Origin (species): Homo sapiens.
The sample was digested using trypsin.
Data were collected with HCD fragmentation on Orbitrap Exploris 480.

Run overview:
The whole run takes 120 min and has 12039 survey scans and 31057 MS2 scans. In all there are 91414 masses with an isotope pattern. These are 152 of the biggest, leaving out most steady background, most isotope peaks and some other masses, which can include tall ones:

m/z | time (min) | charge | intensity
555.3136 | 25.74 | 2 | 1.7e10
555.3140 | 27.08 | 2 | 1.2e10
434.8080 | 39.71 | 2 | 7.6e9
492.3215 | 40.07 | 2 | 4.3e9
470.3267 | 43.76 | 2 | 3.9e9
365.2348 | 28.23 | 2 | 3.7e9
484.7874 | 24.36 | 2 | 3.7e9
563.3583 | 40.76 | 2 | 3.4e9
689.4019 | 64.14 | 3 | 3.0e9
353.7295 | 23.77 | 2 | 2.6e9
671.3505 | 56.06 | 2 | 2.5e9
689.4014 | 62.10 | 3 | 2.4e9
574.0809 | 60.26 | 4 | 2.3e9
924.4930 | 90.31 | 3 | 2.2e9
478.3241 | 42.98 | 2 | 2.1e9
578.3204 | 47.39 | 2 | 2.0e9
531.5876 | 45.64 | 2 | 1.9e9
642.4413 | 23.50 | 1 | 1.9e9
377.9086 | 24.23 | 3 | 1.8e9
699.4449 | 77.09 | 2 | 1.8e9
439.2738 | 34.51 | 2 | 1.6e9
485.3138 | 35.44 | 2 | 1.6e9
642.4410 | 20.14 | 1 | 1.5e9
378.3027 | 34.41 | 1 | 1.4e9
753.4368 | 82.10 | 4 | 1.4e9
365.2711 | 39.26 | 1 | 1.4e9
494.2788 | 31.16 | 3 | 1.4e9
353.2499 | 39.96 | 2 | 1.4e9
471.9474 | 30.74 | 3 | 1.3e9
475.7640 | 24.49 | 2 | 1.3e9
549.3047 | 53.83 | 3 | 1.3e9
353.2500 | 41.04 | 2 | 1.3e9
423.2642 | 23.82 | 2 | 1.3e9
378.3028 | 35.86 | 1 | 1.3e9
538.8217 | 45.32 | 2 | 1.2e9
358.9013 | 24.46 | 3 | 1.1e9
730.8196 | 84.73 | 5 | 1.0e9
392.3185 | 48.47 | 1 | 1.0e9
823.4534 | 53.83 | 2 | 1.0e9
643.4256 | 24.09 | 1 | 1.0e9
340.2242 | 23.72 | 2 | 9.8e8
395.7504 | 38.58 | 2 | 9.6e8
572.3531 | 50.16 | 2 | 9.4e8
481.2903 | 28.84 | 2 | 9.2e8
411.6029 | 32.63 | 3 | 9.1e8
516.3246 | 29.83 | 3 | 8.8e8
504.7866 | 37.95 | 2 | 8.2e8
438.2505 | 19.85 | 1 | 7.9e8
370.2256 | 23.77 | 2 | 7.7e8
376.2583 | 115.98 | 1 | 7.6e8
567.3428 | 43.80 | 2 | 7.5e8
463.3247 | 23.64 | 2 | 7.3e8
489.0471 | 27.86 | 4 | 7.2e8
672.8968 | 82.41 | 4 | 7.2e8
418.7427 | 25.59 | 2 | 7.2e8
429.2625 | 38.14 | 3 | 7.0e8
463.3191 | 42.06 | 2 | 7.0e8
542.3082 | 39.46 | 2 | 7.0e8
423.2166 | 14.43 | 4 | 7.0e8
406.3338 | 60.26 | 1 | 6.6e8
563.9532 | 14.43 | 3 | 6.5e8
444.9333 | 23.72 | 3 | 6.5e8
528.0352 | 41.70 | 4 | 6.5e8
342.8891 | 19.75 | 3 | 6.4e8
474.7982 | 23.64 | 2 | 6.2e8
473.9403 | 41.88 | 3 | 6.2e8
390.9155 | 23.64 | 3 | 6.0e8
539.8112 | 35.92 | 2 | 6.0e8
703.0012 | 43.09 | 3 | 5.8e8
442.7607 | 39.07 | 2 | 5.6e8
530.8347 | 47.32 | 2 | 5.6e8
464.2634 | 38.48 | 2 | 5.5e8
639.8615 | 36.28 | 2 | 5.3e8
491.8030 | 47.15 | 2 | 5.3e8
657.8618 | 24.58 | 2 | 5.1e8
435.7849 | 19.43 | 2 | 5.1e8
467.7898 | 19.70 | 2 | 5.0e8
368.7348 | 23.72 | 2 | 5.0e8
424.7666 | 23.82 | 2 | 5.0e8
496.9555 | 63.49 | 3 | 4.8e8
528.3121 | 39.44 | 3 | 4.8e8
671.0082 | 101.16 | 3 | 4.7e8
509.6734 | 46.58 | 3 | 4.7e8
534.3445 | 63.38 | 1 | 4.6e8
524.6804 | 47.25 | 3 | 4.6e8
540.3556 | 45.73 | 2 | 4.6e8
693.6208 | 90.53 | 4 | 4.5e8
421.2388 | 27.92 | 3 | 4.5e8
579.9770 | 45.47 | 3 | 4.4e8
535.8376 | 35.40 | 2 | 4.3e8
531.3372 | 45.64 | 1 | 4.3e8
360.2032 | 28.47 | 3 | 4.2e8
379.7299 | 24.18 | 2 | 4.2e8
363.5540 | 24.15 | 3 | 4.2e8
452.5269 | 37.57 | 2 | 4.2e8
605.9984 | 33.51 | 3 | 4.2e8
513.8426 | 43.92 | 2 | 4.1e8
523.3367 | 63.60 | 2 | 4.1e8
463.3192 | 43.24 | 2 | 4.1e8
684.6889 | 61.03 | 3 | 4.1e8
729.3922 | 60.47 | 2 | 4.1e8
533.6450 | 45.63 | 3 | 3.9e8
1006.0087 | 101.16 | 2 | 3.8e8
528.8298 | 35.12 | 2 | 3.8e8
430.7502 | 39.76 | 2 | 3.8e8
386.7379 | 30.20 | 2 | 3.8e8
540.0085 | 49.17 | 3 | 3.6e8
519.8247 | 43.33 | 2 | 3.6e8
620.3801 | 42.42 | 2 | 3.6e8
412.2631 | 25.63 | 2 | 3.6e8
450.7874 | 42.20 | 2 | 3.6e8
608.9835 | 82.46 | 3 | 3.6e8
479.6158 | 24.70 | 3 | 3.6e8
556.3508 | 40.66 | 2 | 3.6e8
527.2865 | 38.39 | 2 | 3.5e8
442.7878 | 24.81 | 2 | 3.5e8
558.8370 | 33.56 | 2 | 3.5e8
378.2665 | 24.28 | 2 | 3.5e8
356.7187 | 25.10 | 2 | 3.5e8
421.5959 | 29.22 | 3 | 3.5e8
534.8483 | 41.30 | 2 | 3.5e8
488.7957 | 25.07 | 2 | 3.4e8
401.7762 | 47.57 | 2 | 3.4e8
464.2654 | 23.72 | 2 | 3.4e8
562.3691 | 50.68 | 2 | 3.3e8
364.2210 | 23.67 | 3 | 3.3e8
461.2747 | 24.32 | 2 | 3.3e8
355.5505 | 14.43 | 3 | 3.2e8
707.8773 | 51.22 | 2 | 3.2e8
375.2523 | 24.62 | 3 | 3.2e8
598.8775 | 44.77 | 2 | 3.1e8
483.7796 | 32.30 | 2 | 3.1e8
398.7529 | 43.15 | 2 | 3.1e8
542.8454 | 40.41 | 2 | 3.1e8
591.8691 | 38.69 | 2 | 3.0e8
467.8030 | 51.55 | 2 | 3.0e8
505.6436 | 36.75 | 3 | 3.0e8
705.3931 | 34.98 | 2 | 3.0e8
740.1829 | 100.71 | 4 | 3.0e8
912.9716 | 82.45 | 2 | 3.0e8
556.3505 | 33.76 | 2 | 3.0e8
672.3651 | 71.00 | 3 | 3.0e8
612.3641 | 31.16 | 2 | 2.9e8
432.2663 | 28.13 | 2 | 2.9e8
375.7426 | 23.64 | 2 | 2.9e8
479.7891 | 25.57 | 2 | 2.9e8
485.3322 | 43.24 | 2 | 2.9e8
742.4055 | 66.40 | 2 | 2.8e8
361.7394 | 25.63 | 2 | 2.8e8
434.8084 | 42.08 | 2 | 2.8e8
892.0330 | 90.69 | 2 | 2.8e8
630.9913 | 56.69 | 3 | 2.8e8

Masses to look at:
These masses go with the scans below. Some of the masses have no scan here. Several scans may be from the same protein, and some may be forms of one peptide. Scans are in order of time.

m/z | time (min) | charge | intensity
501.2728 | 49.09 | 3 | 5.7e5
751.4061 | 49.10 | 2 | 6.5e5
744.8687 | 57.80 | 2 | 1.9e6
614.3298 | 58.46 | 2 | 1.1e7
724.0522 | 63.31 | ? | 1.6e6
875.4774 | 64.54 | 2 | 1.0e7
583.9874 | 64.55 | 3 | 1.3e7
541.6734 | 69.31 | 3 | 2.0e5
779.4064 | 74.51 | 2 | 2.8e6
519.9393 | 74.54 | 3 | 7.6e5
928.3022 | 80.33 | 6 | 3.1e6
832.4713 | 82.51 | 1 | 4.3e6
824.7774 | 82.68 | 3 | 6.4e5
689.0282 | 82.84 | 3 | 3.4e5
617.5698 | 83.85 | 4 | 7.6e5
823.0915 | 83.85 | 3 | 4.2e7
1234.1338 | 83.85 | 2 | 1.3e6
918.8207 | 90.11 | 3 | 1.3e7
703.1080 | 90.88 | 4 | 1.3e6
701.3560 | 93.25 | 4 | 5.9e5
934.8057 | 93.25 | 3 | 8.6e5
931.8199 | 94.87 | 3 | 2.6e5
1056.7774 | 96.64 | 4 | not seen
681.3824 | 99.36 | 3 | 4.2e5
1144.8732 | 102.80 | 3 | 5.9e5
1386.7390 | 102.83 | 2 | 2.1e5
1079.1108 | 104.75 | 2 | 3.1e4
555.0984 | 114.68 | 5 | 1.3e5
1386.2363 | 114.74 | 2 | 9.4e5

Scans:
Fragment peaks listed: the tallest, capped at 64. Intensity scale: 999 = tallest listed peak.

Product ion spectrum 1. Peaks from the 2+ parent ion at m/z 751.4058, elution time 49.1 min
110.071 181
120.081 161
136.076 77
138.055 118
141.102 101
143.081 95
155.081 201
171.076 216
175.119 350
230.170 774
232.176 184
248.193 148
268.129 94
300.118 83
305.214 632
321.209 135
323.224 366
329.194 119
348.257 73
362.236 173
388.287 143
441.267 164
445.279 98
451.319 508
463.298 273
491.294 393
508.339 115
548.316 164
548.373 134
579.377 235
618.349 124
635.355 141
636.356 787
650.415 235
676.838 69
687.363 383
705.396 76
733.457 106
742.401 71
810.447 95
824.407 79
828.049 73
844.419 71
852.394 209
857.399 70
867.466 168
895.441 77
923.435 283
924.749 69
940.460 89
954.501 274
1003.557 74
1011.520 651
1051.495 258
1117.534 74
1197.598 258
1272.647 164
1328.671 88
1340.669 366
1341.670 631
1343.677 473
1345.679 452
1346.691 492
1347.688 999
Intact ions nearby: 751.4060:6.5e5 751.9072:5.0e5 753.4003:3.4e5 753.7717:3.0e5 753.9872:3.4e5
Fragment matches: [(451.32, "y1+ +K[TMTpro]"), (579.38, "y2+ +Q"), (650.42, "y3+ +A"), (810.45, "y4+ +C[Carbamidomethyl]"), (867.47, "y5+ +G"), (954.50, "y6+ +S"), (1011.52, "y7+ +G"), (491.29, "b1+ +[TMTpro]-W"), (548.32, "b2+ +G"), (852.39, "b5+ +SGC[Carbamidomethyl]"), (923.44, "b6+ +A"), (1051.50, "b7+ +Q"), (463.30, "a1+"), (824.41, "a5+"), (895.44, "a6+"), (742.40, "parent-H2O++"), (305.21, "intact tag")]
Plausible peptides:
#1 [TMTpro]-WGSGC[Carbamidomethyl]AQK[TMTpro] [99%]
From: Serine protease 1 (PRSS1, P00760, Bos taurus), a common contaminant

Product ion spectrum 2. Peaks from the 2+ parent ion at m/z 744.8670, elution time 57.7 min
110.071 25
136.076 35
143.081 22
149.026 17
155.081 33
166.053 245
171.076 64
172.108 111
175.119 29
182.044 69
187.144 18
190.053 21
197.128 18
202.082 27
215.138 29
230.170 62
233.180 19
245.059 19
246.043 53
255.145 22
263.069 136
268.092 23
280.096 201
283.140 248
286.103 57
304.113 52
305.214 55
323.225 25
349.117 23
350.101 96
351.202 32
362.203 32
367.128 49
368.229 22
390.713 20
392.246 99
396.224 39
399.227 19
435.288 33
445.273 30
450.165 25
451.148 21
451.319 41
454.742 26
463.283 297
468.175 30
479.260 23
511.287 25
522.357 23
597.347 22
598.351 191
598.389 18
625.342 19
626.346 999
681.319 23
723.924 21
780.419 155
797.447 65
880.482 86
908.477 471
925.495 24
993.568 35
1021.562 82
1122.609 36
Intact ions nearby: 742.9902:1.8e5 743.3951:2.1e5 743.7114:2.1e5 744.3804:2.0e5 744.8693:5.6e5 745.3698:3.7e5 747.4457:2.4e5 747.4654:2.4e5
Fragment matches: [(166.05, "y1+ +M[Oxidation]"), (280.10, "y2+ +N"), (367.13, "y3+ +S"), (468.18, "y4+ +T"), (392.25, "b1+ +[TMTpro]-S"), (463.28, "b2+ +A"), (626.35, "b3+ +Y"), (780.42, "b5+ +PG"), (908.48, "b6+ +Q"), (1021.56, "b7+ +I"), (1122.61, "b8+ +T"), (263.07, "y2-NH3+"), (349.12, "y3-H2O+"), (350.10, "y3-NH3+"), (450.17, "y4-H2O+"), (451.15, "y4-NH3+"), (445.27, "b2-H2O+"), (435.29, "a2+"), (598.35, "a3+"), (880.48, "a6+"), (993.57, "a7+"), (155.08, "int PG"), (187.14, "int IT-CO"), (197.13, "int IT-H2O"), (202.08, "int SN"), (215.14, "int IT"), (283.14, "int PGQ"), (396.22, "int PGQI"), (136.08, "immonium Y"), (305.21, "intact tag")]
Plausible peptides:
#1 [TMTpro]-SAYPGQITSNM[Oxidation] [99%]
From: Serine protease 1 (PRSS1, P00760, Bos taurus), a common contaminant

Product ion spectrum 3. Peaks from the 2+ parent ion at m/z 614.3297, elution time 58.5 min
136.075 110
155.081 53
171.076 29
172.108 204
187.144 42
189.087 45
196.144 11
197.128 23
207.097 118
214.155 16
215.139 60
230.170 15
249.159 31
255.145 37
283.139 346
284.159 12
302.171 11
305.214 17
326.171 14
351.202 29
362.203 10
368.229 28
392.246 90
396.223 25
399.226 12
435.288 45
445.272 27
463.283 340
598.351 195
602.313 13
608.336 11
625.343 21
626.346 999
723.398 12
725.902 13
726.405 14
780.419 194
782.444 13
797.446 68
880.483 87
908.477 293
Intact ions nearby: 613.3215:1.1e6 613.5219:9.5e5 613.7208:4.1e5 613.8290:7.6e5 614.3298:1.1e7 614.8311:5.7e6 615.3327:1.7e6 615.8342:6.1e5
Relative to scan 2, the neutral mass is about 261.07 Da lighter. Recurring here: that scan's b1+, b2+, b3+, b5+ and b6+. Shifted by that mass: scan 2's y4+ to 207.10 (y2+ here).
Fragment matches: [(207.10, "y2+ +TS"), (602.31, "y6+"), (392.25, "b1+ +[TMTpro]-S"), (463.28, "b2+ +A"), (626.35, "b3+ +Y"), (723.40, "b4+ +P"), (780.42, "b5+ +G"), (908.48, "b6+ +Q"), (189.09, "y2-H2O+"), (302.17, "y3-H2O+"), (445.27, "b2-H2O+"), (608.34, "b3-H2O+"), (435.29, "a2+"), (598.35, "a3+"), (880.48, "a6+"), (155.08, "int PG"), (187.14, "int IT-CO"), (197.13, "int IT-H2O"), (215.14, "int IT"), (283.14, "int PGQ"), (396.22, "int PGQI"), (136.08, "immonium Y"), (305.21, "intact tag")]
Plausible peptides:
#1 [TMTpro]-SAYPGQITS [99%]
From: Serine protease 1 (PRSS1, P00760, Bos taurus), a common contaminant

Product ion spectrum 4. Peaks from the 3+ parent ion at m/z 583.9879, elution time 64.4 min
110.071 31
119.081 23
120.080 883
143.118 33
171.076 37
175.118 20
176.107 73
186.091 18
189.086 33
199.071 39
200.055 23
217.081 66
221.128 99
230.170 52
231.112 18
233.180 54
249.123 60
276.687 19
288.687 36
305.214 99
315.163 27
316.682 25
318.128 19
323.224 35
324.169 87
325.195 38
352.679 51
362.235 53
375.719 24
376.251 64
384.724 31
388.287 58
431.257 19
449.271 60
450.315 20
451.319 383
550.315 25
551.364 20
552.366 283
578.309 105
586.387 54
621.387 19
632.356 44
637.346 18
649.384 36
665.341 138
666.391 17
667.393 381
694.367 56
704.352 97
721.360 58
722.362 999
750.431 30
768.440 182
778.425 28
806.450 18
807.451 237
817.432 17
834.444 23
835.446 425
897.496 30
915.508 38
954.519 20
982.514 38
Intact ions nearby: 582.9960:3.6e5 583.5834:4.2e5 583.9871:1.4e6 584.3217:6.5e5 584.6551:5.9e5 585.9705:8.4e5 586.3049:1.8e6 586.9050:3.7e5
Fragment matches: [(451.32, "y1+ +K[TMTpro]"), (552.37, "y2+ +T"), (276.69, "y2++"), (667.39, "y3+ +N[Deamidated]"), (768.44, "y4+ +T"), (384.72, "y4++"), (915.51, "y5+ +F"), (362.24, "b1+ +[TMTpro]-G"), (449.27, "b2+ +S"), (578.31, "b3+ +E"), (665.34, "b4+ +S"), (722.36, "b5+ +G"), (835.45, "b6+ +I"), (982.51, "b7+ +F"), (649.38, "y3-H2O+"), (325.20, "y3-H2O++"), (750.43, "y4-H2O+"), (375.72, "y4-H2O++"), (897.50, "y5-H2O+"), (431.26, "b2-H2O+"), (704.35, "b5-H2O+"), (817.43, "b6-H2O+"), (550.32, "a3+"), (637.35, "a4+"), (694.37, "a5+"), (807.45, "a6+"), (954.52, "a7+"), (189.09, "int SE-CO"), (199.07, "int SE-H2O"), (217.08, "int SE"), (221.13, "int FT-CO"), (231.11, "int FT-H2O"), (249.12, "int FT"), (318.13, "int TN[Deamidated]T"), (120.08, "immonium F"), (305.21, "intact tag")]
Plausible peptides:
#1 [TMTpro]-GSESGIFTN[Deamidated]TK[TMTpro] [99%]
From: Fibrinogen alpha chain (FGA, P02671)

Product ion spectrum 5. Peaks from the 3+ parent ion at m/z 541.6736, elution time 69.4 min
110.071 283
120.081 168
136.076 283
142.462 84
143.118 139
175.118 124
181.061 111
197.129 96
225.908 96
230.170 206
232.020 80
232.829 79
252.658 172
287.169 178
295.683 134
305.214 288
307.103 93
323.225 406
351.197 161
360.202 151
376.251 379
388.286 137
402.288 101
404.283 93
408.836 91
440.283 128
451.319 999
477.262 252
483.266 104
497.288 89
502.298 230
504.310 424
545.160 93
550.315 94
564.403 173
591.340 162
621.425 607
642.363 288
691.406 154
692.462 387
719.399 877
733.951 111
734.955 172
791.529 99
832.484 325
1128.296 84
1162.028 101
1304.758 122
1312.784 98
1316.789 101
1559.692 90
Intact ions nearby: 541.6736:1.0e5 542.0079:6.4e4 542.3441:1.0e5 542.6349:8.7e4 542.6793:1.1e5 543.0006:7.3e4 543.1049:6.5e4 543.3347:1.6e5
Fragment matches: [(451.32, "y1+ +K[TMTpro]"), (564.40, "y2+ +I"), (621.43, "y3+ +G"), (692.46, "y4+ +A"), (791.53, "y5+ +V"), (376.25, "b1+ +[TMTpro]-A"), (504.31, "b2+ +Q"), (591.34, "b3+ +S"), (719.40, "b4+ +Q"), (832.48, "b5+ +L"), (691.41, "a4+"), (305.21, "intact tag")]
Plausible peptides:
#1 [TMTpro]-AQSQLVAGIK[TMTpro] [99%]
From: Cystatin-M (CST6, Q15828)

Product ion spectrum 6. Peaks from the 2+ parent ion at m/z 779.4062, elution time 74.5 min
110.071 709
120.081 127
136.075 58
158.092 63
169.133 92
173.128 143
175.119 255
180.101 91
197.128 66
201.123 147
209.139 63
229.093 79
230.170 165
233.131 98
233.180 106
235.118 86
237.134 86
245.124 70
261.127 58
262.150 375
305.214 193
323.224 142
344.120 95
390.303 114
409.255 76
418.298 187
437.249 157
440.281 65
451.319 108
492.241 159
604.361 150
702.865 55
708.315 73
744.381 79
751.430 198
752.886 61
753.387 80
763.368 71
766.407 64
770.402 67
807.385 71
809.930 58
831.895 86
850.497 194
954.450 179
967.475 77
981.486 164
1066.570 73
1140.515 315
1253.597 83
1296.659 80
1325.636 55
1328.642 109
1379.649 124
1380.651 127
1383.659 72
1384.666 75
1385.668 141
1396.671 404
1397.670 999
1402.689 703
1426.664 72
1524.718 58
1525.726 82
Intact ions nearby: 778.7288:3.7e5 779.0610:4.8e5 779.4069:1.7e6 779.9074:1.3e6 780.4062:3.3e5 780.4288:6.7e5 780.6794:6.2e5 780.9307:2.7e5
Fragment matches: [(175.12, "y1+ +R"), (262.15, "y2+ +S"), (492.24, "y4+ +TE"), (708.32, "y6+ +SE"), (807.39, "y7+ +V"), (954.45, "y8+ +F"), (1140.52, "y10+ +GE"), (418.30, "b1+ +[TMTpro]-L"), (604.36, "b3+ +GE"), (751.43, "b4+ +F"), (850.50, "b5+ +V"), (1066.57, "b7+ +SE"), (1296.66, "b9+ +TE"), (158.09, "y1-NH3+"), (245.12, "y2-NH3+"), (390.30, "a1+"), (770.40, "parent-H2O++"), (120.08, "immonium F"), (305.21, "intact tag")]
Plausible peptides:
#1 [TMTpro]-LGEFVSETESR [99%]
From: Fibrinogen alpha chain (FGA, P02671)

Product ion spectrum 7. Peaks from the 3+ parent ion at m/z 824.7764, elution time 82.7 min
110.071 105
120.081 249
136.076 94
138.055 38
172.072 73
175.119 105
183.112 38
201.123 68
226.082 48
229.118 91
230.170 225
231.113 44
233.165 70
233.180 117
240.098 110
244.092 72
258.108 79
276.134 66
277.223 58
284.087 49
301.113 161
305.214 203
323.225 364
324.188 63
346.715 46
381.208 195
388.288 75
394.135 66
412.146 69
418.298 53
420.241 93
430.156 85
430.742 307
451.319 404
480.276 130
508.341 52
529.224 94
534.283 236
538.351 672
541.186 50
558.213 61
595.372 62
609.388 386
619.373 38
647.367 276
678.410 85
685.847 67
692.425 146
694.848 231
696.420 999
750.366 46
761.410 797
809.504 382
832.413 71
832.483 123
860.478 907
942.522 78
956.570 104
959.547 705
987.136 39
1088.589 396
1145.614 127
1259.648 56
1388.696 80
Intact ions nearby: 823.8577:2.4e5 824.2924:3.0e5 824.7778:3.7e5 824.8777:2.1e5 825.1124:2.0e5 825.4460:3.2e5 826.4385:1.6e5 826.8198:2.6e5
Fragment matches: [(451.32, "y1+ +K[TMTpro]"), (538.35, "y2+ +S"), (609.39, "y3+ +A"), (696.42, "y4+ +S"), (809.50, "y5+ +I"), (956.57, "y6+ +F"), (420.24, "b1+ +[TMTpro]-D"), (534.28, "b2+ +N"), (647.37, "b3+ +I"), (761.41, "b4+ +N"), (860.48, "b5+ +V"), (959.55, "b6+ +V"), (1088.59, "b7+ +E"), (1145.61, "b8+ +G"), (1259.65, "b9+ +N"), (1388.70, "b10+ +E"), (678.41, "y4-H2O+"), (942.52, "b6-NH3+"), (619.37, "a3+"), (832.48, "a5+"), (172.07, "int GN"), (183.11, "int IS-H2O"), (201.12, "int IS"), (226.08, "int NE-H2O"), (229.12, "int VE"), (240.10, "int EQ-H2O"), (244.09, "int NE"), (258.11, "int EQ"), (276.13, "int QF"), (301.11, "int EGN"), (430.16, "int EGNE"), (120.08, "immonium F"), (305.21, "intact tag")]
Plausible peptides:
#1 [TMTpro]-DNINVVEGNEQFISASK[TMTpro] [99%]
From: Serine protease 1 (PRSS1, P00760, Bos taurus), a common contaminant

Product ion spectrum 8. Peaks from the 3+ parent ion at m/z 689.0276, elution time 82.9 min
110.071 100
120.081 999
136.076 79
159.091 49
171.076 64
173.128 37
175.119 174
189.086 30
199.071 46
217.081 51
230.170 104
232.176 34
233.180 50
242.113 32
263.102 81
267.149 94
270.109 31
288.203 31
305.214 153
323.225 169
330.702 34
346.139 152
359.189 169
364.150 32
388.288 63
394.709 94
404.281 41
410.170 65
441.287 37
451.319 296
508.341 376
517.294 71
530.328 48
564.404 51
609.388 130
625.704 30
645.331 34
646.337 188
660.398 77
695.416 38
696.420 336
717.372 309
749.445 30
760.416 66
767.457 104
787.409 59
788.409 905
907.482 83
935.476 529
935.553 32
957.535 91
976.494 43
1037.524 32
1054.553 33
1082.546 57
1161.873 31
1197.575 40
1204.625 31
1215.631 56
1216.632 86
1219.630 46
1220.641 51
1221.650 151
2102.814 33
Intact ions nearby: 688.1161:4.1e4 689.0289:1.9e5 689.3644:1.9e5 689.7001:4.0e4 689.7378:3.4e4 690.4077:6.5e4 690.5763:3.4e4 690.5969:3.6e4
Fragment matches: [(451.32, "y1+ +K[TMTpro]"), (508.34, "y2+ +G"), (609.39, "y3+ +T"), (696.42, "y4+ +S"), (767.46, "y5+ +A"), (517.29, "b2+ +[TMTpro]-PD"), (646.34, "b3+ +E"), (717.37, "b4+ +A"), (788.41, "b5+ +A"), (935.48, "b6+ +F"), (1082.55, "b7+ +F"), (1197.58, "b8+ +D"), (749.45, "y5-H2O+"), (760.42, "a5+"), (907.48, "a6+"), (1054.55, "a7+"), (171.08, "int ST-H2O"), (189.09, "int ST"), (199.07, "int DT-H2O"), (217.08, "int DT"), (263.10, "int FD"), (346.14, "int FDT-H2O"), (364.15, "int FDT"), (410.17, "int FFD"), (120.08, "immonium F"), (305.21, "intact tag")]
Plausible peptides:
#1 [TMTpro]-PDEAAFFDTASTGK[TMTpro] [99%]
From: Fibrinogen alpha chain (FGA, P02671)

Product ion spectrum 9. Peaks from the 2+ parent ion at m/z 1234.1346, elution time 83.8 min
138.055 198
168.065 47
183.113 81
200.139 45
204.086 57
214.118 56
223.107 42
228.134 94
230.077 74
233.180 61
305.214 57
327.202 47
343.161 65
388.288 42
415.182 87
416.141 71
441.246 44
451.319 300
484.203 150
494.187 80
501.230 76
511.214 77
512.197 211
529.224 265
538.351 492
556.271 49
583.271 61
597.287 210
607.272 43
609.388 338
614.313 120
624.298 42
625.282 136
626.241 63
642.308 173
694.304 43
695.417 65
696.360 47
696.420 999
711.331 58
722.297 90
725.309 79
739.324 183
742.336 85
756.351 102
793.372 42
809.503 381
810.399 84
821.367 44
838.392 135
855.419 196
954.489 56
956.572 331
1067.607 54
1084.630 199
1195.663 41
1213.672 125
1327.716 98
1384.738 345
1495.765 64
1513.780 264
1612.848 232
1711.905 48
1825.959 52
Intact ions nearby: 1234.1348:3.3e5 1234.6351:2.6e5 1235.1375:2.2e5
Compared with scan 7, this peptide measures about 5.05 Da lighter. The peaks in common include scan 7's y1+, y2+, y3+, y4+, y5+ and y6+. Shifted by that mass: scan 7's b1+ to 415.18 (b4+ here), b2+ to 529.22 (b5+ here), b3+ to 642.31 (b6+ here), b4+ to 756.35 (b7+ here), b5+ to 855.42 (b8+ here).
Fragment matches: [(451.32, "y1+ +K[TMTpro]"), (538.35, "y2+ +S"), (609.39, "y3+ +A"), (696.42, "y4+ +S"), (809.50, "y5+ +I"), (956.57, "y6+ +F"), (1084.63, "y7+ +Q"), (1213.67, "y8+ +E"), (1327.72, "y9+ +N"), (1384.74, "y10+ +G"), (1513.78, "y11+ +E"), (1612.85, "y12+ +V"), (1711.91, "y13+ +V"), (1825.96, "y14+ +N"), (415.18, "b4+"), (529.22, "b5+ +N"), (642.31, "b6+ +I"), (756.35, "b7+ +N"), (855.42, "b8+ +V"), (954.49, "b9+ +V"), (1067.61, "y7-NH3+"), (1195.66, "y8-H2O+"), (1495.77, "y11-H2O+"), (511.21, "b5-H2O+"), (512.20, "b5-NH3+"), (624.30, "b6-H2O+"), (625.28, "b6-NH3+"), (739.32, "b7-NH3+"), (838.39, "b8-NH3+"), (501.23, "a5+"), (614.31, "a6+"), (200.14, "int NI-CO"), (214.12, "int NV"), (228.13, "int NI"), (230.08, "int DN"), (327.20, "int INV"), (343.16, "int DNI"), (416.14, "int GEDN"), (441.25, "int NINV"), (305.21, "intact tag")]
Plausible peptides:
#1 LGEDNINVVEGNEQFISASK[TMTpro] [99%]
From: Serine protease 1 (PRSS1, P00760, Bos taurus), a common contaminant

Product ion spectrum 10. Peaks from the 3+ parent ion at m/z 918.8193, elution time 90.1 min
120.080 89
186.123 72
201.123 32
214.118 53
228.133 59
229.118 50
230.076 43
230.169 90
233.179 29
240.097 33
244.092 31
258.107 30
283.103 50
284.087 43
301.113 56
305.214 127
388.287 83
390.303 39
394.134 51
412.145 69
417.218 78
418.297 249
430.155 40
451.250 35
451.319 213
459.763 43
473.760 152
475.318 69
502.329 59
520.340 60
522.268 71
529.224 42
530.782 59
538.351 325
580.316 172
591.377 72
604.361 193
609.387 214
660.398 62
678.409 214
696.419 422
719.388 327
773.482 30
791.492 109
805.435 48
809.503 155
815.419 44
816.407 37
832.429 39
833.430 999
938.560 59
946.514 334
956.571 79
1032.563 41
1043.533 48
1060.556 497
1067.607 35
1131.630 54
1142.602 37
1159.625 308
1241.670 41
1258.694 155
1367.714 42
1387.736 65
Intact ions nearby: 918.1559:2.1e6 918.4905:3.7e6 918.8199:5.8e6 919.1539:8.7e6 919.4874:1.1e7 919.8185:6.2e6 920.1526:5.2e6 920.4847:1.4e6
Fragment matches: [(451.32, "y1+ +K[TMTpro]"), (538.35, "y2+ +S"), (609.39, "y3+ +A"), (696.42, "y4+ +S"), (809.50, "y5+ +I"), (956.57, "y6+ +F"), (1367.71, "y10+"), (418.30, "b1+ +[TMTpro]-L"), (475.32, "b2+ +G"), (604.36, "b3+ +E"), (719.39, "b4+ +D"), (833.43, "b5+ +N"), (946.51, "b6+ +I"), (1060.56, "b7+ +N"), (1159.63, "b8+ +V"), (1258.69, "b9+ +V"), (1387.74, "b10+ +E"), (520.34, "y2-H2O+"), (591.38, "y3-H2O+"), (678.41, "y4-H2O+"), (791.49, "y5-H2O+"), (938.56, "y6-H2O+"), (1067.61, "y7-NH3+"), (815.42, "b5-H2O+"), (816.41, "b5-NH3+"), (1043.53, "b7-NH3+"), (1142.60, "b8-NH3+"), (1241.67, "b9-NH3+"), (390.30, "a1+"), (805.44, "a5+"), (1032.56, "a7+"), (1131.63, "a8+"), (186.12, "int NV-CO"), (201.12, "int IS"), (214.12, "int NV"), (228.13, "int NI"), (229.12, "int VE"), (230.08, "int DN"), (240.10, "int EQ-H2O"), (258.11, "int EQ"), (284.09, "int EGN[Ammonia-loss]"), (412.15, "int GN[Ammonia-loss]EQ"), (120.08, "immonium F"), (305.21, "intact tag")]
Plausible peptides:
#1 [TMTpro]-LGEDNINVVEGN[Ammonia-loss]EQFISASK[TMTpro] [35%]
#2 [TMTpro]-LGEDNINVVEGNEQ[Ammonia-loss]FISASK[TMTpro] [35%]
These differ only in where the modification sits.
From: Serine protease 1 (PRSS1, P00760, Bos taurus), a common contaminant, if the peptide is right

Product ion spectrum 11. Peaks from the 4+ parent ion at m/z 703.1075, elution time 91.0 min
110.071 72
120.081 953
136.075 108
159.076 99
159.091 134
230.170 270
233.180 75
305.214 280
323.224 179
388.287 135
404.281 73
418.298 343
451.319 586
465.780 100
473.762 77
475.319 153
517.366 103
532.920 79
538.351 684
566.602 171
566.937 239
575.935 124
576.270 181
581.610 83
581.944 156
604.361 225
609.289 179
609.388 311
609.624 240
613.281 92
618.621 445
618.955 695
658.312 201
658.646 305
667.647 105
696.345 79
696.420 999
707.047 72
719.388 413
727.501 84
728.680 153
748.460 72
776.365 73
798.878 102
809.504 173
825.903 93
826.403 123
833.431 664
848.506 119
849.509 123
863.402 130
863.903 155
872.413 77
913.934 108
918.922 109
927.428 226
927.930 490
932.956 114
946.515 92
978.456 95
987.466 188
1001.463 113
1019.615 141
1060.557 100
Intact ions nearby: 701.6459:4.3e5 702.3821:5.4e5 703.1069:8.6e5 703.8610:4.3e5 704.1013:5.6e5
Relative to scan 9, this peptide measures about 342.15 Da heavier. Recurring here: that scan's y1+, y2+, y3+, y4+ and y5+.
Fragment matches: [(451.32, "y1+ +K[TMTpro]"), (538.35, "y2+ +S"), (609.39, "y3+ +A"), (696.42, "y4+ +S"), (809.50, "y5+ +I"), (776.37, "y11++"), (825.90, "y12++ +V"), (418.30, "b1+ +[TMTpro]-L"), (475.32, "b2+ +G"), (604.36, "b3+ +E"), (719.39, "b4+ +D"), (833.43, "b5+ +N"), (946.52, "b6+ +I"), (1060.56, "b7+ +N"), (159.08, "int SA"), (120.08, "immonium F"), (305.21, "intact tag"), (826.40, "y12++ M+1")]
Plausible peptides:
#1 [TMTpro]-LGEDNINVVEGNEQFISASK[TMTpro], carrying a calcium ion in place of two protons (+37.947 Da) at an undetermined site [90%]
From: Serine protease 1 (PRSS1, P00760, Bos taurus), a common contaminant

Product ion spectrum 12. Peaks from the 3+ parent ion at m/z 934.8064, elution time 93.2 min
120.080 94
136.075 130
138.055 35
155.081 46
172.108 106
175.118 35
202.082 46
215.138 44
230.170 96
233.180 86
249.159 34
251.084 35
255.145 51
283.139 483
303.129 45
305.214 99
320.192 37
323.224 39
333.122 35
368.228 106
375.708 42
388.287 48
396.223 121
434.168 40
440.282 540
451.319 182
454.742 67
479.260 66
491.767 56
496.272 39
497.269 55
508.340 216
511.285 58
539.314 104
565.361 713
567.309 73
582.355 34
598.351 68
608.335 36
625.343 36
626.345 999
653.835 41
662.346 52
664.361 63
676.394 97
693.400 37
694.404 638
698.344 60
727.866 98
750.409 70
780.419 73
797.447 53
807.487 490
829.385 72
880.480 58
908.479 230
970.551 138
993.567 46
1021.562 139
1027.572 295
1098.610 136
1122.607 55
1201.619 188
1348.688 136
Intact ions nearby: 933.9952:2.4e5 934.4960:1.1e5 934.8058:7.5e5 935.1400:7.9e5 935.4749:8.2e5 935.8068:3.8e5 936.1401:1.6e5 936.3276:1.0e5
Compared with scan 3, this peptide measures about 1574.75 Da heavier. Shared peaks include scan 3's b3+, b5+ and b6+.
Fragment matches: [(451.32, "y1+ +K[TMTpro]"), (508.34, "y2+ +G"), (565.36, "y3+ +G"), (694.40, "y4+ +E"), (807.49, "y5+ +L"), (970.55, "y6+ +Y"), (1027.57, "y7+ +G"), (1098.61, "y8+ +A"), (1201.62, "y9+ +C"), (1348.69, "y10+ +F"), (626.35, "b3+ +[TMTpro]-SAY"), (780.42, "b5+ +PG"), (908.48, "b6+ +Q"), (1021.56, "b7+ +I"), (1122.61, "b8+ +T"), (676.39, "y4-H2O+"), (608.34, "b3-H2O+"), (598.35, "a3+"), (880.48, "a6+"), (993.57, "a7+"), (155.08, "int PG"), (202.08, "int SN"), (215.14, "int IT"), (251.08, "int FC"), (283.14, "int PGQ"), (303.13, "int TSN"), (333.12, "int SNM"), (396.22, "int PGQI"), (434.17, "int TSNM"), (497.27, "int PGQIT"), (120.08, "immonium F"), (136.08, "immonium Y"), (305.21, "intact tag")]
Plausible peptides:
#1 [TMTpro]-SAYPGQITSNMFCAGYLEGGK[TMTpro] [99%]
From: Serine protease 1 (PRSS1, P00760, Bos taurus), a common contaminant

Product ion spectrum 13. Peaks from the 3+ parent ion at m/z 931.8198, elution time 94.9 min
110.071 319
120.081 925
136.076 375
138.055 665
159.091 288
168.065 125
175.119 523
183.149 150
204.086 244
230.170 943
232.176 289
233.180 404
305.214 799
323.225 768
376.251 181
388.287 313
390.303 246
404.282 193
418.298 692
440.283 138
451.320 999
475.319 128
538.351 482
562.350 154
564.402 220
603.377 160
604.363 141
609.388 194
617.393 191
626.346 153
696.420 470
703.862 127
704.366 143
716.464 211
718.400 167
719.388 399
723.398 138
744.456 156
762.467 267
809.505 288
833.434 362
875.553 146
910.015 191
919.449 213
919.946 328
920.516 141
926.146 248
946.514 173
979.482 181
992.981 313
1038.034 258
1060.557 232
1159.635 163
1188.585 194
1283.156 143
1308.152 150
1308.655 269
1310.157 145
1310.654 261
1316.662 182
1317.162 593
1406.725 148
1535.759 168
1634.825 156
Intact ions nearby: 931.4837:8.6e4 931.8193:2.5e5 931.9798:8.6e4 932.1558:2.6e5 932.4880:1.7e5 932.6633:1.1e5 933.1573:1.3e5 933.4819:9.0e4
Relative to scan 9, this peptide measures about 326.18 Da heavier. Shared peaks include that scan's y1+, y2+, y3+, y4+ and y5+.
Fragment matches: [(451.32, "y1+ +K[TMTpro]"), (538.35, "y2+ +S"), (609.39, "y3+ +A"), (696.42, "y4+ +S"), (809.51, "y5+ +I"), (1406.73, "y10+"), (703.86, "y10++"), (1535.76, "y11+ +E"), (1634.83, "y12+ +V"), (1038.03, "y16++"), (1188.59, "y19++ +GED"), (418.30, "b1+ +[TMTpro]-L"), (475.32, "b2+ +G"), (604.36, "b3+ +E"), (719.39, "b4+ +D"), (833.43, "b5+ +N"), (946.51, "b6+ +I"), (1060.56, "b7+ +N"), (1159.64, "b8+ +V"), (390.30, "a1+"), (926.15, "parent-NH3+++"), (120.08, "immonium F"), (305.21, "intact tag"), (704.37, "y10++ M+1")]
Plausible peptides:
#1 [TMTpro]-LGEDNINVVEGNEQFISASK[TMTpro] plus a sodium ion in place of a proton (+21.982 Da), site not determined [90%]
From: Serine protease 1 (PRSS1, P00760, Bos taurus), a common contaminant

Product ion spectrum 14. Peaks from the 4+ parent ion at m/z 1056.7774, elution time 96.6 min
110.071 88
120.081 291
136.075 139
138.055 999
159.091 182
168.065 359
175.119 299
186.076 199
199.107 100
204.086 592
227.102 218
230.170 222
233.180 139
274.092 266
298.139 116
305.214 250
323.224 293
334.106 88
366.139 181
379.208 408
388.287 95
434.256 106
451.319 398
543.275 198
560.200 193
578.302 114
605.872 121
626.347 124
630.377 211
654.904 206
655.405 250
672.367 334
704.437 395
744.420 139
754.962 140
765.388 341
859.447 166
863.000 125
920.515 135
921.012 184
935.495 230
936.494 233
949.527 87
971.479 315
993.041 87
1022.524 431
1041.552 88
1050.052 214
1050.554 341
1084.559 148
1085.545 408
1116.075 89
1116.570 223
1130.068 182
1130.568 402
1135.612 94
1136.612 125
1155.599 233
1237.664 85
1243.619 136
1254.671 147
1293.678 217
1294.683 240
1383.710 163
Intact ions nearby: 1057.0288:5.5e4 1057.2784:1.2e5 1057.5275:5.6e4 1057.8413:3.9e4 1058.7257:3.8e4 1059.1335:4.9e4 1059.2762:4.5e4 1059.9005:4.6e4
Fragment matches: [(175.12, "y1+ +R"), (379.21, "y3+ +GF"), (765.39, "y7+"), (935.50, "y9+ +GI"), (1022.52, "y10+ +S"), (1135.61, "y11+ +L"), (1293.68, "y13+ +GT"), (434.26, "b1+ +[TMTpro]-E"), (654.90, "b6++"), (704.44, "b7++ +V"), (754.96, "b8++ +T"), (863.00, "b10++ +SE"), (920.52, "b11++ +D"), (1050.05, "b14++ +GSD"), (1130.07, "b15++ +C[Carbamidomethyl]"), (298.14, "int PEA"), (334.11, "int AM[Oxidation]D"), (560.20, "int PEAM[Oxidation]D"), (120.08, "immonium F"), (305.21, "intact tag"), (655.41, "b6++ M+1"), (921.01, "b11++ M+1"), (936.49, "y9+ M+1"), (1050.55, "b14++ M+1"), (1130.57, "b15++ M+1"), (1136.61, "y11+ M+1"), (1294.68, "y13+ M+1")]
Plausible peptides:
#1 [TMTpro]-EVTK[TMTpro]E[Methyl]VVTSEDGSDC[Carbamidomethyl]PEAM[Oxidation]DLGTLSGIGTLDGFR [20%]
#2 [TMTpro]-EVTK[TMTpro]E[Methyl]VVTSEDGSDC[Carbamidomethyl]P[Oxidation]EAMDLGTLSGIGTLDGFR [5%]
These differ only in where the modification sits.
From: Fibrinogen alpha chain (FGA, P02671), if the peptide is right

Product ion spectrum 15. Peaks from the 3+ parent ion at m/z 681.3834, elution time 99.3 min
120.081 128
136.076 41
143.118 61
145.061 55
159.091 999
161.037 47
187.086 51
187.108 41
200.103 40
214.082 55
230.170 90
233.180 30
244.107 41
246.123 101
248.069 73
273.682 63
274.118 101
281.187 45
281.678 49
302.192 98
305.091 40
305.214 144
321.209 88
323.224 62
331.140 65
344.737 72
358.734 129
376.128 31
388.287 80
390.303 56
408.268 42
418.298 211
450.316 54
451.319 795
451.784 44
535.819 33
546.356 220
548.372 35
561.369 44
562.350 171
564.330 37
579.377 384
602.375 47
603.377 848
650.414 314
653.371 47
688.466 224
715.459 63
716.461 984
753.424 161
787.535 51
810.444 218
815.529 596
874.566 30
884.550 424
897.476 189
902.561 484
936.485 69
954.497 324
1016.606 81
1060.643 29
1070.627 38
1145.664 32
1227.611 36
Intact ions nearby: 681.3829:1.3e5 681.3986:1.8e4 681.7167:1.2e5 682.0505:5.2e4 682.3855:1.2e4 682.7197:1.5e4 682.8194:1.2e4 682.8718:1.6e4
Relative to scan 1, this peptide measures about 540.33 Da heavier. The peaks in common include that scan's y1+, y2+ and y3+.
Fragment matches: [(451.32, "y1+ +K[TMTpro]"), (579.38, "y2+ +Q"), (650.41, "y3+ +A"), (753.42, "y4+ +C"), (810.44, "y5+ +G"), (897.48, "y6+ +S"), (954.50, "y7+ +G"), (1227.61, "y9+ +SW"), (418.30, "b1+ +[TMTpro]-L"), (546.36, "b2+ +Q"), (603.38, "b3+ +G"), (716.46, "b4+ +I"), (815.53, "b5+ +V"), (902.56, "b6+ +S"), (1145.66, "b8+ +WG"), (561.37, "y2-H2O+"), (562.35, "y2-NH3+"), (281.68, "y2-NH3++"), (936.49, "y7-H2O+"), (884.55, "b6-H2O+"), (1070.63, "b7-H2O+"), (390.30, "a1+"), (688.47, "a4+"), (787.54, "a5+"), (874.57, "a6+"), (145.06, "int GS"), (161.04, "int GC"), (187.11, "int VS"), (200.10, "int AQ"), (244.11, "int WG"), (246.12, "int SW-CO"), (248.07, "int SGC"), (274.12, "int SW"), (305.09, "int GSGC"), (331.14, "int SWG"), (159.09, "immonium W"), (305.21, "intact tag")]
Plausible peptides:
#1 [TMTpro]-LQGIVSWGSGCAQK[TMTpro] [99%]
From: Serine protease 1 (PRSS1, P00760, Bos taurus), a common contaminant

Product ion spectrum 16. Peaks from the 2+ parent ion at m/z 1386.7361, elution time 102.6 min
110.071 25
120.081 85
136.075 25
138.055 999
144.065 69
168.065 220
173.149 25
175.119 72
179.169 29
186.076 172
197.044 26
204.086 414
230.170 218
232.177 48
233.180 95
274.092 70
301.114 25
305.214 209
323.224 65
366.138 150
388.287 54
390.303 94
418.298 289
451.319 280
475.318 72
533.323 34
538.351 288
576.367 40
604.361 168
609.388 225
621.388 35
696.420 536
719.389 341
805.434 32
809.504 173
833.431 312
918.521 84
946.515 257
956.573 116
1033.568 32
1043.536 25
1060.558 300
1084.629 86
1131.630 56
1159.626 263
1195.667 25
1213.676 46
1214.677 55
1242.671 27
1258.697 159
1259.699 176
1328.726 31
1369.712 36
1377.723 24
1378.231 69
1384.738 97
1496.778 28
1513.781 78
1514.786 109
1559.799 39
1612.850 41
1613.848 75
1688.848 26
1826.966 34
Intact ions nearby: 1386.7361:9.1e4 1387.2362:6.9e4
Fragment matches: [(451.32, "y1+ +K[TMTpro]"), (538.35, "y2+ +S"), (609.39, "y3+ +A"), (696.42, "y4+ +S"), (809.50, "y5+ +I"), (956.57, "y6+ +F"), (1084.63, "y7+ +Q"), (1213.68, "y8+ +E"), (1384.74, "y10+ +GN"), (1513.78, "y11+ +E"), (1612.85, "y12+ +V"), (418.30, "b1+ +[TMTpro]-L"), (475.32, "b2+ +G"), (604.36, "b3+ +E"), (719.39, "b4+ +D"), (833.43, "b5+ +N"), (946.52, "b6+ +I"), (1060.56, "b7+ +N"), (1159.63, "b8+ +V"), (1258.70, "b9+ +V"), (1195.67, "y8-H2O+"), (1043.54, "b7-NH3+"), (390.30, "a1+"), (576.37, "a3+"), (805.43, "a5+"), (918.52, "a6+"), (1131.63, "a8+"), (1377.72, "parent-NH3++"), (301.11, "int EGN"), (120.08, "immonium F"), (305.21, "intact tag"), (1214.68, "y8+ M+1"), (1259.70, "b9+ M+1"), (1378.23, "parent-NH3++ M+1"), (1514.79, "y11+ M+1"), (1613.85, "y12+ M+1")]
Plausible peptides:
#1 [TMTpro]-LGEDNINVVEGNEQFISASK[TMTpro] isolated at M+1 [90%]
From: Serine protease 1 (PRSS1, P00760, Bos taurus), a common contaminant

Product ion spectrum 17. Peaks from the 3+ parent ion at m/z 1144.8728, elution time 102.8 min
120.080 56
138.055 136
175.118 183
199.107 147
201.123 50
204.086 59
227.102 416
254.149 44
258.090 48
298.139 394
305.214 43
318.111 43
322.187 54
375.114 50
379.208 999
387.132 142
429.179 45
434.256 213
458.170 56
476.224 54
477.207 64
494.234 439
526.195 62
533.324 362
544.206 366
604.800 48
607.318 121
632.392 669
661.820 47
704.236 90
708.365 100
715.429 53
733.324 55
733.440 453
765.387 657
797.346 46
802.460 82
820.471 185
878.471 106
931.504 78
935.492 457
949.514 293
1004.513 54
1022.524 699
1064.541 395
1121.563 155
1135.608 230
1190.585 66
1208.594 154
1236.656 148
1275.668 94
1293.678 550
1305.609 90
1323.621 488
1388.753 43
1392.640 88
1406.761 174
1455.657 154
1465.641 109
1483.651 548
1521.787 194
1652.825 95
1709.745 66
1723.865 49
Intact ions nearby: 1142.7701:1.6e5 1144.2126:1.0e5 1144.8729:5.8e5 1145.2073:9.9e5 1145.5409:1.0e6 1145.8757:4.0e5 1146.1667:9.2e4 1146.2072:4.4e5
Fragment matches: [(175.12, "y1+ +R"), (322.19, "y2+ +F"), (379.21, "y3+ +G"), (494.23, "y4+ +D"), (607.32, "y5+ +L"), (708.37, "y6+ +T"), (765.39, "y7+ +G"), (878.47, "y8+ +I"), (935.49, "y9+ +G"), (1022.52, "y10+ +S"), (1135.61, "y11+ +L"), (1236.66, "y12+ +T"), (1293.68, "y13+ +G"), (1406.76, "y14+ +L"), (1521.79, "y15+ +D"), (1652.83, "y16+ +M"), (1723.87, "y17+ +A"), (434.26, "b1+ +[TMTpro]-E"), (533.32, "b2+ +V"), (632.39, "b3+ +V"), (733.44, "b4+ +T"), (820.47, "b5+ +S"), (949.51, "b6+ +E"), (1064.54, "b7+ +D"), (1121.56, "b8+ +G"), (1208.59, "b9+ +S"), (1323.62, "b10+ +D"), (1483.65, "b11+ +C[Carbamidomethyl]"), (1709.75, "b13+ +PE"), (476.22, "y4-H2O+"), (477.21, "y4-NH3+"), (1004.51, "y10-H2O+"), (1275.67, "y13-H2O+"), (1388.75, "y14-H2O+"), (715.43, "b4-H2O+"), (802.46, "b5-H2O+"), (931.50, "b6-H2O+"), (1190.59, "b9-H2O+"), (1305.61, "b10-H2O+"), (1465.64, "b11-H2O+"), (1455.66, "a11+"), (199.11, "int PE-CO"), (201.12, "int VT"), (227.10, "int PE"), (258.09, "int C[Carbamidomethyl]P"), (298.14, "int PEA"), (318.11, "int AMD"), (375.11, "int DGSD"), (387.13, "int C[Carbamidomethyl]PE"), (429.18, "int PEAM"), (458.17, "int C[Carbamidomethyl]PEA"), (544.21, "int PEAMD"), (120.08, "immonium F"), (305.21, "intact tag")]
Plausible peptides:
#1 [TMTpro]-EVVTSEDGSDC[Carbamidomethyl]PEAMDLGTLSGIGTLDGFR [99%]
From: Fibrinogen alpha chain (FGA, P02671)

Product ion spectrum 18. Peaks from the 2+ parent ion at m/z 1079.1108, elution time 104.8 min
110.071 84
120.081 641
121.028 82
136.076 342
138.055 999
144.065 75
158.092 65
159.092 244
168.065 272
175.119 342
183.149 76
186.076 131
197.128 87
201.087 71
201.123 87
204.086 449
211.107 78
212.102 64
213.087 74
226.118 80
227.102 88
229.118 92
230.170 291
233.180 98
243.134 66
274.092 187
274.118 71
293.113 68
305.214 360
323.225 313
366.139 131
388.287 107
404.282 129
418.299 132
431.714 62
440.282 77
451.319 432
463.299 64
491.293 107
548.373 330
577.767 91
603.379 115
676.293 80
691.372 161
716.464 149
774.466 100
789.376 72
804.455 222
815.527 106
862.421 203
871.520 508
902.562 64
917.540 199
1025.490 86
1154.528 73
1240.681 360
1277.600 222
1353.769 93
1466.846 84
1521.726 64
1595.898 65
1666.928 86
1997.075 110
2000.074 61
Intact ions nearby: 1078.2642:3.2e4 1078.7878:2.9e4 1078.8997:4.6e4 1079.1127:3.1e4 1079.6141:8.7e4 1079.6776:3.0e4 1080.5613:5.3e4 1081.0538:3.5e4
Fragment matches: [(175.12, "y1+ +R"), (1240.68, "y10+"), (1353.77, "y11+ +L"), (1466.85, "y12+ +L"), (1595.90, "y13+ +E"), (1666.93, "y14+ +A"), (491.29, "b1+ +[TMTpro]-W"), (691.37, "b3+ +AE"), (804.46, "b4+ +L"), (917.54, "b5+ +L"), (158.09, "y1-NH3+"), (463.30, "a1+"), (159.09, "immonium W"), (305.21, "intact tag")]
Plausible peptides:
#1 [TMTpro]-WAELLPLLQQC[Carbamidomethyl]QVVR [90%]
From: Ribonuclease inhibitor (RNH1, P13489)

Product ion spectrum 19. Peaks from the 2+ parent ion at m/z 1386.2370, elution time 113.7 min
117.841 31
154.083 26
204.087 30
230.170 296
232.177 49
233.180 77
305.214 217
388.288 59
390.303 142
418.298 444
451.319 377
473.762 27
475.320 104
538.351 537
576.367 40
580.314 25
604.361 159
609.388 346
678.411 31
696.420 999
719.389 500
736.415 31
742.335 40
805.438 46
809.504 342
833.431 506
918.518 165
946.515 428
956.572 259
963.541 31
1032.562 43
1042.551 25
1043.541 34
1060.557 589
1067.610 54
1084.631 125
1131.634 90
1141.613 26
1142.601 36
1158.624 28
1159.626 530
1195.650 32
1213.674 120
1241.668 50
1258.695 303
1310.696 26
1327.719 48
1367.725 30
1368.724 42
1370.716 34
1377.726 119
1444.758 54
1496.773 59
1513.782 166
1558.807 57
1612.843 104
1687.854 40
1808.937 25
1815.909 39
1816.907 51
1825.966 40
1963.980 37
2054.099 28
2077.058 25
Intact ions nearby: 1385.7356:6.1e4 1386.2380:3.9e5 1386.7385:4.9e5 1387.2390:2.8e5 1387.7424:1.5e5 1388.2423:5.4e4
Relative to scan 9, this peptide measures about 304.20 Da heavier. The peaks in common include scan 9's y5+, y6+, y7+, y8+, y9+, y11+, y12+ and y14+. Shifted by that mass: scan 9's b4+ to 719.39, b5+ to 833.43, b6+ to 946.52, b7+ to 1060.56, b8+ to 1159.63.
Fragment matches: [(451.32, "y1+ +K[TMTpro]"), (538.35, "y2+ +S"), (609.39, "y3+ +A"), (696.42, "y4+ +S"), (809.50, "y5+ +I"), (956.57, "y6+ +F"), (1084.63, "y7+ +Q"), (1213.67, "y8+ +E"), (1327.72, "y9+ +N"), (1513.78, "y11+ +EG"), (1612.84, "y12+ +V"), (1825.97, "y14+ +NV"), (418.30, "b1+ +[TMTpro]-L"), (475.32, "b2+ +G"), (604.36, "b3+ +E"), (719.39, "b4+ +D"), (833.43, "b5+ +N"), (946.52, "b6+ +I"), (1060.56, "b7+ +N"), (1159.63, "b8+ +V"), (1258.70, "b9+ +V"), (1444.76, "b11+ +EG"), (1558.81, "b12+ +N"), (1687.85, "b13+ +E"), (1815.91, "b14+ +Q"), (678.41, "y4-H2O+"), (1067.61, "y7-NH3+"), (1310.70, "y9-NH3+"), (1808.94, "y14-NH3+"), (1042.55, "b7-H2O+"), (1141.61, "b8-H2O+"), (1142.60, "b8-NH3+"), (1241.67, "b9-NH3+"), (1370.72, "b10-NH3+"), (390.30, "a1+"), (576.37, "a3+"), (805.44, "a5+"), (918.52, "a6+"), (1032.56, "a7+"), (1131.63, "a8+"), (1377.73, "parent-NH3++"), (305.21, "intact tag"), (1816.91, "b14+ M+1")]
Plausible peptides:
#1 [TMTpro]-LGEDNINVVEGNEQFISASK[TMTpro] [99%]
From: Serine protease 1 (PRSS1, P00760, Bos taurus), a common contaminant

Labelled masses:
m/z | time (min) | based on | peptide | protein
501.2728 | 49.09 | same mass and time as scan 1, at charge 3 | [TMTpro]-WGSGC[Carbamidomethyl]AQK[TMTpro] | PRSS1 of Bos taurus, a contaminant
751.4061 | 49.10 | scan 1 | [TMTpro]-WGSGC[Carbamidomethyl]AQK[TMTpro] | PRSS1 of Bos taurus, a contaminant
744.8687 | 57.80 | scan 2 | [TMTpro]-SAYPGQITSNM[Oxidation] | PRSS1 of Bos taurus, a contaminant
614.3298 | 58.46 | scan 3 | [TMTpro]-SAYPGQITS | PRSS1 of Bos taurus, a contaminant
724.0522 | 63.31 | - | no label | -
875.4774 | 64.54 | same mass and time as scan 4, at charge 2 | [TMTpro]-GSESGIFTN[Deamidated]TK[TMTpro] | FGA
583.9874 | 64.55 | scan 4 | [TMTpro]-GSESGIFTN[Deamidated]TK[TMTpro] | FGA
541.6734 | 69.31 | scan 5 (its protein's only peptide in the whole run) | [TMTpro]-AQSQLVAGIK[TMTpro] | CST6 (rests on one peptide)
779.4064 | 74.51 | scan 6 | [TMTpro]-LGEFVSETESR | FGA
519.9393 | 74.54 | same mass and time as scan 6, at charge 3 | [TMTpro]-LGEFVSETESR | FGA
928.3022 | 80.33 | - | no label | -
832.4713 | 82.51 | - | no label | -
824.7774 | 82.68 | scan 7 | [TMTpro]-DNINVVEGNEQFISASK[TMTpro] | PRSS1 of Bos taurus, a contaminant
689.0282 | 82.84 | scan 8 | [TMTpro]-PDEAAFFDTASTGK[TMTpro] | FGA
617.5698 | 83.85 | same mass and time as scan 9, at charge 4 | LGEDNINVVEGNEQFISASK[TMTpro] | PRSS1 of Bos taurus, a contaminant
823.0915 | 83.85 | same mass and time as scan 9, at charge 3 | LGEDNINVVEGNEQFISASK[TMTpro] | PRSS1 of Bos taurus, a contaminant
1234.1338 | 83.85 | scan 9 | LGEDNINVVEGNEQFISASK[TMTpro] | PRSS1 of Bos taurus, a contaminant
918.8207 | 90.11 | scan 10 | [TMTpro]-LGEDNINVVEGN[Ammonia-loss]EQFISASK[TMTpro] (only a guess) | PRSS1 of Bos taurus, a contaminant, if the peptide is right
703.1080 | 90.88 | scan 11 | [TMTpro]-LGEDNINVVEGNEQFISASK[TMTpro], carrying a calcium ion in place of two protons (+37.947 Da) at an undetermined site | PRSS1 of Bos taurus, a contaminant
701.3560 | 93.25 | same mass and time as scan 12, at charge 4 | [TMTpro]-SAYPGQITSNMFCAGYLEGGK[TMTpro] | PRSS1 of Bos taurus, a contaminant
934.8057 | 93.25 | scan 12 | [TMTpro]-SAYPGQITSNMFCAGYLEGGK[TMTpro] | PRSS1 of Bos taurus, a contaminant
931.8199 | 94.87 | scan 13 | [TMTpro]-LGEDNINVVEGNEQFISASK[TMTpro], carrying a sodium ion in place of a proton (+21.982 Da) at an undetermined site | PRSS1 of Bos taurus, a contaminant
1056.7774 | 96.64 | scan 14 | [TMTpro]-EVTK[TMTpro]E[Methyl]VVTSEDGSDC[Carbamidomethyl]PEAM[Oxidation]DLGTLSGIGTLDGFR (only a guess) | FGA, if the peptide is right
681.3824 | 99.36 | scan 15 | [TMTpro]-LQGIVSWGSGCAQK[TMTpro] | PRSS1 of Bos taurus, a contaminant
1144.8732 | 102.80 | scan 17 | [TMTpro]-EVVTSEDGSDC[Carbamidomethyl]PEAMDLGTLSGIGTLDGFR | FGA
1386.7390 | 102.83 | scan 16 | [TMTpro]-LGEDNINVVEGNEQFISASK[TMTpro] isolated at M+1 | PRSS1 of Bos taurus, a contaminant
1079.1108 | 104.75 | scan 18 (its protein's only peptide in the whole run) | [TMTpro]-WAELLPLLQQC[Carbamidomethyl]QVVR | RNH1 (rests on one peptide)
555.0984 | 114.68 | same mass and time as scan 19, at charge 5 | [TMTpro]-LGEDNINVVEGNEQFISASK[TMTpro] | PRSS1 of Bos taurus, a contaminant
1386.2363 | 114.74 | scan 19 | [TMTpro]-LGEDNINVVEGNEQFISASK[TMTpro] | PRSS1 of Bos taurus, a contaminant

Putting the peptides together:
- Scans 1, 2, 3, 7, 9, 11, 12, 13, 15, 16 and 19: 7 peptides of Serine protease 1 (PRSS1, P00760, Bos taurus), a common contaminant. These scans cover residues 73-92, 173-193 and 210-223 of its 246 residues. Scan 10 may belong here too.
- Scans 4, 6, 8 and 17: 4 peptides of Fibrinogen alpha chain (FGA, P02671). These scans cover residues 481-510, 514-527 and 537-558 of its 866 residues. Scan 14 may belong here too.